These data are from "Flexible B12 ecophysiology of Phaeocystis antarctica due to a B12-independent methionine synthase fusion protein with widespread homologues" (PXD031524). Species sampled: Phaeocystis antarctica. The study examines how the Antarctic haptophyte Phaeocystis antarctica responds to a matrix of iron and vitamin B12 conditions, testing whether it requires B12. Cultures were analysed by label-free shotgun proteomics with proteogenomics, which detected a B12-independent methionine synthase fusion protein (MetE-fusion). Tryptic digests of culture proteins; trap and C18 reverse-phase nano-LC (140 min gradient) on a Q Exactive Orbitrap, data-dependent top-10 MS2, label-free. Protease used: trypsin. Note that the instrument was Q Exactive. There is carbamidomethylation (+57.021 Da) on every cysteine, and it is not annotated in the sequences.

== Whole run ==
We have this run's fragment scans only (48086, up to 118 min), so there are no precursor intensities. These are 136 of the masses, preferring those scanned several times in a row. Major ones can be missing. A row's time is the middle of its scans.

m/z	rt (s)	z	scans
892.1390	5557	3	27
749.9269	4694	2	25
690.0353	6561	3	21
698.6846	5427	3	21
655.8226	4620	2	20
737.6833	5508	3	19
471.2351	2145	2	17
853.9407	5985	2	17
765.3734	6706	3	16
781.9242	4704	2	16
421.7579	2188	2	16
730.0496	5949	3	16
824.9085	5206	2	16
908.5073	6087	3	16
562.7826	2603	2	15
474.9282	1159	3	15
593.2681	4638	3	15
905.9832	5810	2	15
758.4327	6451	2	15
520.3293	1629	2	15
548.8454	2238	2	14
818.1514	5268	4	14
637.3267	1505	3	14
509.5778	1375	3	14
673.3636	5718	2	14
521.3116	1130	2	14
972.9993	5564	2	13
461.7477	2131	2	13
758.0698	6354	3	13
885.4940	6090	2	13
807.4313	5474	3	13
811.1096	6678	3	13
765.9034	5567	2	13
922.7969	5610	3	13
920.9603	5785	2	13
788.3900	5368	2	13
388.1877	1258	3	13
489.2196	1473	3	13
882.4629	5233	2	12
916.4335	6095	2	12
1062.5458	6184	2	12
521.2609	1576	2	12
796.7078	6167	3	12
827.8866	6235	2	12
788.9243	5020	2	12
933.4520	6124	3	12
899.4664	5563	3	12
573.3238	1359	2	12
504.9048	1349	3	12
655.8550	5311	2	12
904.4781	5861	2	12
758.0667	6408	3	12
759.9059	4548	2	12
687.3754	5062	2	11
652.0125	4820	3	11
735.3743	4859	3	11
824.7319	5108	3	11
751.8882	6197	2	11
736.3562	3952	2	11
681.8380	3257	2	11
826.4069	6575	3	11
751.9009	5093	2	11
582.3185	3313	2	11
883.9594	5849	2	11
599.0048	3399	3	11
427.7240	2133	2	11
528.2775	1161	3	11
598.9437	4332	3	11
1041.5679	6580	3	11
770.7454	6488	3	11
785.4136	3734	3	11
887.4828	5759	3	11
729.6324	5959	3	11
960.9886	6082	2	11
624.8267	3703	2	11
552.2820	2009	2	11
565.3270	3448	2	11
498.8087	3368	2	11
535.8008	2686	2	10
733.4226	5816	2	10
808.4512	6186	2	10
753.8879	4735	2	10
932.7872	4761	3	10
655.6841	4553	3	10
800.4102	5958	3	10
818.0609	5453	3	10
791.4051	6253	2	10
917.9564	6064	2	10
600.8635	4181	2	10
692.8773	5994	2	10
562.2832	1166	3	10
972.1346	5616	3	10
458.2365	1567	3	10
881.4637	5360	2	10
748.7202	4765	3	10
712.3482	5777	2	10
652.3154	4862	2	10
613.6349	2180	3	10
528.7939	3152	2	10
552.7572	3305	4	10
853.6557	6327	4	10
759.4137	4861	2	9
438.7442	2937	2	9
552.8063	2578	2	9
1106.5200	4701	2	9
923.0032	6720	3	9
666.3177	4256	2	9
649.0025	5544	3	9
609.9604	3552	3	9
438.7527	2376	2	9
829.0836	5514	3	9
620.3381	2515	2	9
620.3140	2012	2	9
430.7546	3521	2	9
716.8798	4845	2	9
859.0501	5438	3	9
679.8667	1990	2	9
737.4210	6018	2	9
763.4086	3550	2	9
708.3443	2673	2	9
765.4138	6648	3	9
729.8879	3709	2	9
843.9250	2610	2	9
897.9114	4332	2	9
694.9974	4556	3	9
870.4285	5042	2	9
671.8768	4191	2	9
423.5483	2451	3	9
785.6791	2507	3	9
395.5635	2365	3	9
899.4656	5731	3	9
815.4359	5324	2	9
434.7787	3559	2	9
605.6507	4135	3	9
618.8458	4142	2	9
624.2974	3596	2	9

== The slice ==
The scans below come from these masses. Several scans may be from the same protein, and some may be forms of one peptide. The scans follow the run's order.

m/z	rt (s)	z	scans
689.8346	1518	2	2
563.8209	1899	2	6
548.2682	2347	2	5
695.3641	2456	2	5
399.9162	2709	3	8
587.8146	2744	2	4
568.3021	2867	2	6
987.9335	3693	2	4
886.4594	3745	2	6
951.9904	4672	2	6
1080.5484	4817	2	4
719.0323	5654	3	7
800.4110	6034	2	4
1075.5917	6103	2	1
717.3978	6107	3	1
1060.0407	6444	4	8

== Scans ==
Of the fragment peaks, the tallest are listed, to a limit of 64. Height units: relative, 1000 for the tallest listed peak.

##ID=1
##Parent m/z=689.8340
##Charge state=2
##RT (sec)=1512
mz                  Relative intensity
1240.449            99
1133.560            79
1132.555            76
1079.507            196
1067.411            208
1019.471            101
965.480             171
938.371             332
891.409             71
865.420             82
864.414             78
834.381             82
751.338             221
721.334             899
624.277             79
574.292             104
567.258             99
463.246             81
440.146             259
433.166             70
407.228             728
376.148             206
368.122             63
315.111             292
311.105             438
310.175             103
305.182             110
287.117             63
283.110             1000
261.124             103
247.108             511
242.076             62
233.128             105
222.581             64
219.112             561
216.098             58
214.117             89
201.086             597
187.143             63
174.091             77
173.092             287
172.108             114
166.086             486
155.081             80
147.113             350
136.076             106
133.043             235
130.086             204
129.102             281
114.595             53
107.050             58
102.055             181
Match: AEVNTLCQSAGTK (very strong)
From: Calmodulin (PANT1444_LOCUS21147, A0A7S0I5E3)
Peak identities:
  147.11 y1
  305.18 y3
  463.25 y5
  751.34 y7
  864.41 y8
  965.48 y9
  1079.51 y10
  201.09 b2
  129.10 y1-H2O
  130.09 y1-NH3
  574.29 y6-NH3
  173.09 a2
  216.10 int(SAG)
  102.06 E immonium
  133.04 C(cam) immonium
  865.42 y8 isotope

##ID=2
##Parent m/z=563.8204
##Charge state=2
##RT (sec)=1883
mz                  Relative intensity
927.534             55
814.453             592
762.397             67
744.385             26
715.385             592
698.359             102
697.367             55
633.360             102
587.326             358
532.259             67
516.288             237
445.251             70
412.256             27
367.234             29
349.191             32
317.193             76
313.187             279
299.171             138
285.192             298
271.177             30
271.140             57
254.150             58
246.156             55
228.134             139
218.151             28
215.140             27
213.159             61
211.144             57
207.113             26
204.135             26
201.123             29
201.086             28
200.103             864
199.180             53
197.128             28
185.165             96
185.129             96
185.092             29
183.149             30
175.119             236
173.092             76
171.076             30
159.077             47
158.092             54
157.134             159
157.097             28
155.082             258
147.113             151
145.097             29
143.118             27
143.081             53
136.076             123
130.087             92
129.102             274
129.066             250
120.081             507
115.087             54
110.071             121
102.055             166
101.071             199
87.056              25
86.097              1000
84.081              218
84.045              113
Match: GAAIVQAAQAAR (very strong)
From: Uncharacterized protein (PANT1444_LOCUS6583, A0A7S0EBK1)
Peak identities:
  175.12 y1
  246.16 y2
  317.19 y3
  445.25 y4
  516.29 y5
  587.33 y6
  715.39 y7
  814.45 y8
  927.53 y9
  129.07 b2
  200.10 b3
  313.19 b4
  412.26 b5
  158.09 y1-NH3
  698.36 y7-NH3
  101.07 a2
  285.19 a4
  115.09 int(AA-CO)
  143.08 int(AA)
  157.13 int(AI-CO)
  185.13 int(AI)
  185.17 int(IV-CO)
  213.16 int(IV)
  228.13 int(VQ)
  271.14 int(QAA)
  299.17 int(VQA)
  84.05 Q-NH3 immonium
  86.10 L/I immonium

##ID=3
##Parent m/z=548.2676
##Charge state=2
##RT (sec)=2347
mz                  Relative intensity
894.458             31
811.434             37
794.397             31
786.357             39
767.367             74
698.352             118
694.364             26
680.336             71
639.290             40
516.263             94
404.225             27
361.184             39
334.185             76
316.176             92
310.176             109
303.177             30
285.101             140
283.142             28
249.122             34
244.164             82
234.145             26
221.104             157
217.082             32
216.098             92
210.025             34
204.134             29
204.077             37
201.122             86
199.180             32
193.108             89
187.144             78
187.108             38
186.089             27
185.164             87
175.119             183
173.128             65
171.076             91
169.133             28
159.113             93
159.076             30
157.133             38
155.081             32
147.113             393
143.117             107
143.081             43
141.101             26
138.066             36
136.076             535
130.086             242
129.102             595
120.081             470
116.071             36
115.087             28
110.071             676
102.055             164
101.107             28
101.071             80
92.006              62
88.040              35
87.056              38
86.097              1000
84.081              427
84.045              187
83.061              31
Match: HM(+15.99)LPSGFYK (very strong)
From: Ribosomal protein L32 (PANT1444_LOCUS13770, A0A7S0EVQ0)
Peak identities:
  147.11 y1
  310.18 y2
  698.35 y6
  811.43 y7
  285.10 b2
  639.29 b6
  786.36 b7
  129.10 y1-H2O
  130.09 y1-NH3
  249.12 y4-NH3(2+)
  680.34 y6-H2O
  221.10 b2-CH4SO
  334.19 b3-CH4SO
  84.08 K-NH3 immonium
  86.10 L/I immonium
  101.11 K immonium
  110.07 H immonium
  120.08 F immonium
  136.08 Y immonium

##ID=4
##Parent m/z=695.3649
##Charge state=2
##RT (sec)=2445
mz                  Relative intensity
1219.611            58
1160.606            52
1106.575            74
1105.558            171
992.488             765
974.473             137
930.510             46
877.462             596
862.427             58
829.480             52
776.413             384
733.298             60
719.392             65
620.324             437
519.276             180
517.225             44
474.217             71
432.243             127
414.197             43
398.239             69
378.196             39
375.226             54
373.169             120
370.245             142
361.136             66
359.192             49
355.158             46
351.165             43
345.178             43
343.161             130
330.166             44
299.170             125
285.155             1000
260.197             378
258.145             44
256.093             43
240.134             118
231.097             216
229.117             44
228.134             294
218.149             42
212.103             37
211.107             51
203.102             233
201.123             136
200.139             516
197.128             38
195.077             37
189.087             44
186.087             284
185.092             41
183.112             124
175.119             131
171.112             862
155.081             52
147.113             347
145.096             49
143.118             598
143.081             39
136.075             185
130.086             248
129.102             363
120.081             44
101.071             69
Match: VANLDTGVTSGDIK (very strong)
From: RRM domain-containing protein (PANT1444_LOCUS9762, A0A7S0EK12)
Peak identities:
  147.11 y1
  260.20 y2
  375.23 y3
  432.24 y4
  519.28 y5
  620.32 y6
  719.39 y7
  776.41 y8
  877.46 y9
  992.49 y10
  1219.61 y12
  171.11 b2
  285.16 b3
  398.24 b4
  129.10 y1-H2O
  130.09 y1-NH3
  974.47 y10-H2O
  143.12 a2
  370.25 a4
  183.11 int(VT-H2O)
  186.09 int(AN)
  189.09 int(TS)
  200.14 int(NL-CO)
  201.12 int(VT)
  228.13 int(NL)
  229.12 int(LD)
  240.13 int(TGV-H2O)
  258.15 int(TGV)
  299.17 int(ANL)
  330.17 int(LDT)
  343.16 int(NLD)
  345.18 int(GVTS)
  359.19 int(TGVT)
  361.14 int(TSGD)
  373.17 int(DTGV)
  414.20 int(ANLD)

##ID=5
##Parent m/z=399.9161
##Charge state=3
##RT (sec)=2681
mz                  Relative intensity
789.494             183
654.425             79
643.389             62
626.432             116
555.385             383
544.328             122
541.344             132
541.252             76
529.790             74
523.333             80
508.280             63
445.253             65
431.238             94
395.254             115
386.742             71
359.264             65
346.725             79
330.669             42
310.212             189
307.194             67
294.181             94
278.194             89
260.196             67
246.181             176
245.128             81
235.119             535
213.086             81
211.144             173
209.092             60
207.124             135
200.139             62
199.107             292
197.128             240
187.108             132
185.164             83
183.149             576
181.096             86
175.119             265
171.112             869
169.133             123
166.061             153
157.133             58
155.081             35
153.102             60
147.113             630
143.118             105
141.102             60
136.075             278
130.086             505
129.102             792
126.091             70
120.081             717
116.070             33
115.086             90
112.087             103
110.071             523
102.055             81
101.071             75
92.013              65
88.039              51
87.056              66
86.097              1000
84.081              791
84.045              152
Match: PTPLPHPVIVK (very strong)
From: Ribosomal protein L32 (PANT1444_LOCUS13770, A0A7S0EVQ0)
Peak identities:
  147.11 y1
  246.18 y2
  359.26 y3
  555.39 y5
  278.19 y5(2+)
  346.73 y6(2+)
  789.49 y7
  395.25 y7(2+)
  199.11 b2
  129.10 y1-H2O
  130.09 y1-NH3
  386.74 y7-NH3(2+)
  181.10 b2-H2O
  171.11 a2
  310.21 int(PVI)
  431.24 int(PHPV)
  445.25 int(PLPH)
  643.39 int(PHPVIV)
  84.08 K-NH3 immonium
  86.10 L/I immonium
  110.07 H immonium

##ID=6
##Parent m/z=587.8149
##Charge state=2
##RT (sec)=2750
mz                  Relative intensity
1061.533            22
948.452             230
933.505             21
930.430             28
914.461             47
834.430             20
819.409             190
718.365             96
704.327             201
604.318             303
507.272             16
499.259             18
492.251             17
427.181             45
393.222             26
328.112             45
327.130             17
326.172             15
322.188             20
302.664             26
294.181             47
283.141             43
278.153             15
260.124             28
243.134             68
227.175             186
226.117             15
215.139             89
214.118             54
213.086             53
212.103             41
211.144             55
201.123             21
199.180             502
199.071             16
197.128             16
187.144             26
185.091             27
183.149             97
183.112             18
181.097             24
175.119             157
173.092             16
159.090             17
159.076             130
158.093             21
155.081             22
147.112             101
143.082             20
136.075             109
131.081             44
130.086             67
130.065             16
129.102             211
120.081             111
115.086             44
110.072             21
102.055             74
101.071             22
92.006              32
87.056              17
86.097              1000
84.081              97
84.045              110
Match: LLETNPNAFR (very strong)
From: CobN/magnesium chelatase domain-containing protein (PANT1444_LOCUS16358, A0A7S0F2E2)
Peak identities:
  175.12 y1
  322.19 y2
  393.22 y3
  507.27 y4
  604.32 y5
  302.66 y5(2+)
  718.37 y6
  819.41 y7
  948.45 y8
  1061.53 y9
  227.18 b2
  158.09 y1-NH3
  930.43 y8-H2O
  199.18 a2
  212.10 int(NP)
  215.14 int(LE-CO)
  243.13 int(LE)
  283.14 int(PNA)
  84.05 E-H2O immonium
  86.10 L/I immonium
  87.06 N immonium
  102.06 E immonium
  120.08 F immonium

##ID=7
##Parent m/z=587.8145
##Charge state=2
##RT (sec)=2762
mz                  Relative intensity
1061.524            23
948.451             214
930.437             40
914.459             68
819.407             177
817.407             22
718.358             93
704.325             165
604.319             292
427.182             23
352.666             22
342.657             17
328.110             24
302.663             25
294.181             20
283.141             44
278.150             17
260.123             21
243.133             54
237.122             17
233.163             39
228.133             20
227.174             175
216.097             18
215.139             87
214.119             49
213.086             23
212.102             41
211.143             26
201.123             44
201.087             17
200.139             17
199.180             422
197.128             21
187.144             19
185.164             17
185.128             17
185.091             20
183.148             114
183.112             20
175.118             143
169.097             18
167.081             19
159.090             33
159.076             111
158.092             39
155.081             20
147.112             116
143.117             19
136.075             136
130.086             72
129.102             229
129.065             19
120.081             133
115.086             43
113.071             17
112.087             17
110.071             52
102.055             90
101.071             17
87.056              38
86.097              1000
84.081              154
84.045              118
The same precursor as scan 6 and at about the same time. Recurring here: scan 6's b2, y1, y5, y5(2+), y6, y7 and y8.
Match: LLETNPNAFR (very strong)
From: CobN/magnesium chelatase domain-containing protein (PANT1444_LOCUS16358, A0A7S0F2E2)
Peak identities:
  175.12 y1
  604.32 y5
  302.66 y5(2+)
  718.36 y6
  819.41 y7
  948.45 y8
  227.17 b2
  158.09 y1-NH3
  930.44 y8-H2O
  199.18 a2
  212.10 int(NP)
  215.14 int(LE-CO)
  216.10 int(TN)
  243.13 int(LE)
  283.14 int(PNA)
  84.05 E-H2O immonium
  86.10 L/I immonium
  87.06 N immonium
  102.06 E immonium
  112.09 R-NH3 immonium
  120.08 F immonium

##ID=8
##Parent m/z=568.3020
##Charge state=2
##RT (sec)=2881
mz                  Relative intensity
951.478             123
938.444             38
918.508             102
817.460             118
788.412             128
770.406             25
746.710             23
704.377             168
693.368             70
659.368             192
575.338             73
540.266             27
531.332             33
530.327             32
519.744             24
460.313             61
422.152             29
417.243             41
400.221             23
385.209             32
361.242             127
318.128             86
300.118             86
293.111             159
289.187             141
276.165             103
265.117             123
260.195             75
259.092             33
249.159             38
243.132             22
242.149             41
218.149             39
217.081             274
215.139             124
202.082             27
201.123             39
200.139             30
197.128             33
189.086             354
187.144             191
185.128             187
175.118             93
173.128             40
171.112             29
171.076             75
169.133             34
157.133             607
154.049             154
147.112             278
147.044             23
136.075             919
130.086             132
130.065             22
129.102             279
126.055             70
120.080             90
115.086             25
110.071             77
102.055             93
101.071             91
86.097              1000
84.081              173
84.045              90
Match: SETLEDVTLK at M+1 (very strong)
From: CobN/magnesium chelatase domain-containing protein (PANT1444_LOCUS16358, A0A7S0F2E2)
Peak identities:
  147.11 y1
  260.20 y2
  361.24 y3
  460.31 y4
  575.34 y5
  704.38 y6
  817.46 y7
  918.51 y8
  217.08 b2
  318.13 b3
  129.10 y1-H2O
  130.09 y1-NH3
  300.12 b3-H2O
  189.09 a2
  84.05 E-H2O immonium
  84.08 K-NH3 immonium
  86.10 L/I immonium
  102.06 E immonium

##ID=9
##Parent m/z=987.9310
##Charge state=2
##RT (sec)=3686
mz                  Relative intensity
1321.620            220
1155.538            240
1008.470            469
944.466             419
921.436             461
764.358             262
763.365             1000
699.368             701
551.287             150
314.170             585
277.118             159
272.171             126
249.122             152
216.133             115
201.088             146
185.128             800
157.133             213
Match: LAEFEDDFSGTPDGM(+15.99)TVK (strong)
From: Plastid lipid-associated protein/fibrillin conserved domain-containing protein (PANT1444_LOCUS21760, A0A7S0NGC6)
Peak identities:
  551.29 y5
  763.37 y7
  921.44 y9
  1008.47 y10
  1155.54 y11
  185.13 b2
  314.17 b3
  699.37 y7-CH4SO
  944.47 y10-CH4SO
  157.13 a2
  201.09 int(AE)
  249.12 int(EF-CO)
  277.12 int(EF)

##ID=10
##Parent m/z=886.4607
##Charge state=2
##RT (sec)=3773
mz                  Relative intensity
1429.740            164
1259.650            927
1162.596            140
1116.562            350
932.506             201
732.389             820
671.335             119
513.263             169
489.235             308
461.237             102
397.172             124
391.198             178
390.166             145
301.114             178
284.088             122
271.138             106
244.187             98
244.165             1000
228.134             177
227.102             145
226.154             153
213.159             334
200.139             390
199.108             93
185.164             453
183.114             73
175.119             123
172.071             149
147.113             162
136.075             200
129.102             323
Match: LVGNEPTESLPEYVPK (strong)
From: Uncharacterized protein (PANT1444_LOCUS6583, A0A7S0EBK1)
Peak identities:
  147.11 y1
  244.17 y2
  732.39 y6
  932.51 y8
  1162.60 y10
  1259.65 y11
  213.16 b2
  513.26 b5
  129.10 y1-H2O
  226.15 y2-H2O
  185.16 a2
  172.07 int(GN)
  199.11 int(PT)
  227.10 int(EP)
  271.14 int(VGN)
  301.11 int(GNE)
  390.17 int(PEY)
  489.24 int(PEYV)
  136.08 Y immonium

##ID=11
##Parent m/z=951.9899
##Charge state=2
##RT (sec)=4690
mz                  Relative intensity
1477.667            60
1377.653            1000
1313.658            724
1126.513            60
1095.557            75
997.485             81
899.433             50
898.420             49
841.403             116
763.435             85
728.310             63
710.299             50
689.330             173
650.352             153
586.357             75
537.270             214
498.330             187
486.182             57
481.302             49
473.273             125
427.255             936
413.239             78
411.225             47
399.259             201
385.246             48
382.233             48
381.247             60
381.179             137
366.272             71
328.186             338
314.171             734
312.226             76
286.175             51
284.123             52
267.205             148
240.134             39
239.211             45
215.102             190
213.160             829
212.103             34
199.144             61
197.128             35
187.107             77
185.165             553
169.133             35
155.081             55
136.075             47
Match: VLVDVPGESDELLGVM(+15.99)SK (strong)
From: Translation initiation factor IF-3 (PANT1444_LOCUS15482, A0A7S0F4E2)
Peak identities:
  381.18 y3
  537.27 y5
  650.35 y6
  763.44 y7
  1377.65 y13
  689.33 y13(2+)
  213.16 b2
  312.23 b3
  427.26 b4
  473.27 y5-CH4SO
  586.36 y6-CH4SO
  1313.66 y13-CH4SO
  185.17 a2
  399.26 a4
  155.08 int(PG)
  169.13 int(VP-CO)
  187.11 int(VD-CO)
  197.13 int(VP)
  215.10 int(VD)
  284.12 int(PGE)
  314.17 int(VDV)
  328.19 int(LVD)
  411.23 int(VDVP)
  413.24 int(ELLG)
  486.18 int(PGESD)

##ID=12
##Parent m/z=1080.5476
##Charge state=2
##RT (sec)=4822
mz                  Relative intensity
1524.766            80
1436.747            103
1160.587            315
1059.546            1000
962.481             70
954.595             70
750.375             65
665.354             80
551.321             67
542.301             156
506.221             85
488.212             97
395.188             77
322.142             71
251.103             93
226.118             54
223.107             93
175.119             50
Match: SYATTISYLTPPAENAGLYK (strong)
From: CobN/magnesium chelatase domain-containing protein (PANT1444_LOCUS16358, A0A7S0F2E2)
Peak identities:
  551.32 y5
  665.35 y6
  962.48 y9
  1059.55 y10
  1160.59 y11
  1436.75 y13
  251.10 b2
  322.14 b3
  506.22 b5-H2O
  223.11 a2

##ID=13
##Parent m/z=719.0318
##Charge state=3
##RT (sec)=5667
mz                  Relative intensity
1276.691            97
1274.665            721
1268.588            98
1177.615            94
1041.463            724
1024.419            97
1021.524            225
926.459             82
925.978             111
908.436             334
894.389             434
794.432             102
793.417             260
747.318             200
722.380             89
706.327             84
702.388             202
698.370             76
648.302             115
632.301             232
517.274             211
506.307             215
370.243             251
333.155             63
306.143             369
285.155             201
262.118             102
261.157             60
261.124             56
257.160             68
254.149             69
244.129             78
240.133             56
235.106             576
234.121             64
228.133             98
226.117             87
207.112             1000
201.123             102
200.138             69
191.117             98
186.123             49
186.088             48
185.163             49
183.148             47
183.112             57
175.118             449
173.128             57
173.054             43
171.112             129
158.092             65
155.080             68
Match: SFAFNADKPGVLDASEAIFR (very strong)
From: CobN/magnesium chelatase domain-containing protein (PANT1444_LOCUS16358, A0A7S0F2E2)
Peak identities:
  175.12 y1
  506.31 y4
  722.38 y6
  793.42 y7
  908.44 y8
  1021.52 y9
  1177.62 y11
  1274.67 y12
  235.11 b2
  306.14 b3
  158.09 y1-NH3
  207.11 a2
  155.08 int(PG)
  186.09 int(NA)
  234.12 int(FN-CO)
  244.13 int(DK)
  254.15 int(PGV)
  261.16 int(IF)
  262.12 int(FN)
  333.16 int(AFN)
Further peaks fit a co-eluting peptide: GLGGIFFDDLNDR [z=2] - b2 171.11, b3 228.13, b4 285.16, y4 517.27, y5 632.30, y6 747.32, y7 894.39, y8 1041.46, y11 1268.59

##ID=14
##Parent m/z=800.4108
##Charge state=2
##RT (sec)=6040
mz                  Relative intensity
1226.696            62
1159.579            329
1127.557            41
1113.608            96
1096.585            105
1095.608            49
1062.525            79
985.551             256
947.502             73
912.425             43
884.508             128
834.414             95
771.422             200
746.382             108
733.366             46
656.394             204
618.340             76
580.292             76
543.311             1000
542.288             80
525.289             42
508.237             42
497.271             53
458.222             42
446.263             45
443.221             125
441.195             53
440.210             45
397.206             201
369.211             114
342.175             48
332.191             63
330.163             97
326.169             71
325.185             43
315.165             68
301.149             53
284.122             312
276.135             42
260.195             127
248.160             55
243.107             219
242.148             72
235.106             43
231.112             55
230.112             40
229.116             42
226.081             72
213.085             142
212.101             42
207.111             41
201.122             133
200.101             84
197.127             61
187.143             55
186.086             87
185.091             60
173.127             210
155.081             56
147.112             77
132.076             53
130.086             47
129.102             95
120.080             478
Match: none found
Seems to contain ions of: SLNQVGQFTAQIQTLDIPGEIK [z=3] - y1 147.11, b2 201.12, y2 260.20, b3 315.17, b4 443.22, y4 446.26, y5 543.31, y6 656.39, y7 771.42, y8 884.51, y9 985.55, y10 1113.61, y11 1226.70

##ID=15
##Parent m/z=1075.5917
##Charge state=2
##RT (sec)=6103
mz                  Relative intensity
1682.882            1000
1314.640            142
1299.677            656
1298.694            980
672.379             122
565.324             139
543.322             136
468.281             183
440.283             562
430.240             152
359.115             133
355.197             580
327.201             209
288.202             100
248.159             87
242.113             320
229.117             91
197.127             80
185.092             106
Match: LPSGLPSSLPSLESIELPTGR (strong)
From: Uncharacterized protein (PANT1444_LOCUS8650, A0A7S0EKI0)
Peak identities:
  430.24 y4
  543.32 y5
  1298.69 y12
  1682.88 y16
  355.20 b4
  468.28 b5
  327.20 a4
  440.28 a5
  185.09 int(PS)
  242.11 int(PSG)

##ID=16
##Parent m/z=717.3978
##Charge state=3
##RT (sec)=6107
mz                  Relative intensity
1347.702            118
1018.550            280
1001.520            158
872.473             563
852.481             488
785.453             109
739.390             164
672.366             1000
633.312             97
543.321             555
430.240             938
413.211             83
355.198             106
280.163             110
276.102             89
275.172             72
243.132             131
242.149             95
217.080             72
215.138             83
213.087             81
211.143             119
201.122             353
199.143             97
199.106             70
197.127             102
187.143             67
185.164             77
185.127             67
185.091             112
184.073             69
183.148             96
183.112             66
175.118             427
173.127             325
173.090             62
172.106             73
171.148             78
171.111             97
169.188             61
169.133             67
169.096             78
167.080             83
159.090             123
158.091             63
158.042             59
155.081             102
Same neutral mass as scan 15, in a different charge state and at about the same time. Recurring here: scan 15's b4, y4 and y5.
Match: LPSGLPSSLPSLESIELPTGR (very strong)
From: Uncharacterized protein (PANT1444_LOCUS8650, A0A7S0EKI0)
Peak identities:
  175.12 y1
  430.24 y4
  543.32 y5
  672.37 y6
  785.45 y7
  872.47 y8
  1001.52 y9
  211.14 b2
  355.20 b4
  739.39 b8
  852.48 b9
  158.09 y1-NH3
  413.21 y4-NH3
  280.16 b3-H2O
  1018.55 b11-H2O
  1347.70 b14-H2O
  183.15 a2
  167.08 int(PS-H2O)
  171.11 int(GL)
  173.13 int(SL-CO)
  183.11 int(SL-H2O)
  185.09 int(PS)
  199.11 int(PT)
  201.12 int(SL)
  215.14 int(LE-CO)
  217.08 int(ES)
  243.13 int(LE)

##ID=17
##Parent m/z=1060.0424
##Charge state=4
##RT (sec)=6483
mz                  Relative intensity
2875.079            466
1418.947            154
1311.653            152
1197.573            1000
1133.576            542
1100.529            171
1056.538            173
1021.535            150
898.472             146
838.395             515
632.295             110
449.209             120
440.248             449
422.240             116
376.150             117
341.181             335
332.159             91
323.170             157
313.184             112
Match: unassigned

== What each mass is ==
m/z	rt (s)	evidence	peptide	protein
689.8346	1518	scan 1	AEVNTLCQSAGTK	Calmodulin (A0A7S0I5E3)
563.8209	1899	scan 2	GAAIVQAAQAAR	Uncharacterized protein (A0A7S0EBK1)
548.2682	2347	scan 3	HM(+15.99)LPSGFYK	Ribosomal protein L32 (A0A7S0EVQ0)
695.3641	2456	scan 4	VANLDTGVTSGDIK	RRM domain-containing protein (A0A7S0EK12)
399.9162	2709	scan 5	PTPLPHPVIVK	Ribosomal protein L32 (A0A7S0EVQ0)
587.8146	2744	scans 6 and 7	LLETNPNAFR	CobN/magnesium chelatase domain-containing protein (A0A7S0F2E2)
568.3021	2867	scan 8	SETLEDVTLK at M+1	CobN/magnesium chelatase domain-containing protein (A0A7S0F2E2)
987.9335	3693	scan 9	LAEFEDDFSGTPDGM(+15.99)TVK	Plastid lipid-associated protein/fibrillin conserved domain-containing protein (A0A7S0NGC6)
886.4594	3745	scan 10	LVGNEPTESLPEYVPK	Uncharacterized protein (A0A7S0EBK1)
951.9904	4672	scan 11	VLVDVPGESDELLGVM(+15.99)SK	Translation initiation factor IF-3 (A0A7S0F4E2)
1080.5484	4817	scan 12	SYATTISYLTPPAENAGLYK	CobN/magnesium chelatase domain-containing protein (A0A7S0F2E2)
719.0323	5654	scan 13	SFAFNADKPGVLDASEAIFR	CobN/magnesium chelatase domain-containing protein (A0A7S0F2E2)
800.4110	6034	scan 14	unknown	-
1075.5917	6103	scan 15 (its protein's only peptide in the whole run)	LPSGLPSSLPSLESIELPTGR	Uncharacterized protein (A0A7S0EKI0) (rests on one peptide)
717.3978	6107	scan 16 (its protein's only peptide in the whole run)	LPSGLPSSLPSLESIELPTGR	Uncharacterized protein (A0A7S0EKI0) (rests on one peptide)
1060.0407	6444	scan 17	unknown	-

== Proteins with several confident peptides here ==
- Scans 2 and 10: 2 peptides of Uncharacterized protein (PANT1444_LOCUS6583, A0A7S0EBK1). These scans cover residues 96-123 of its 139 residues.
- Scans 3 and 5: 2 peptides of Ribosomal protein L32 (PANT1444_LOCUS13770, A0A7S0EVQ0). These scans cover residues 2-12 and 66-74 of its 133 residues.
- Scans 6, 7, 8, 12 and 13: 4 peptides of CobN/magnesium chelatase domain-containing protein (PANT1444_LOCUS16358, A0A7S0F2E2). These scans cover residues 37-56, 187-196, 501-520 and 653-662 of its 691 residues.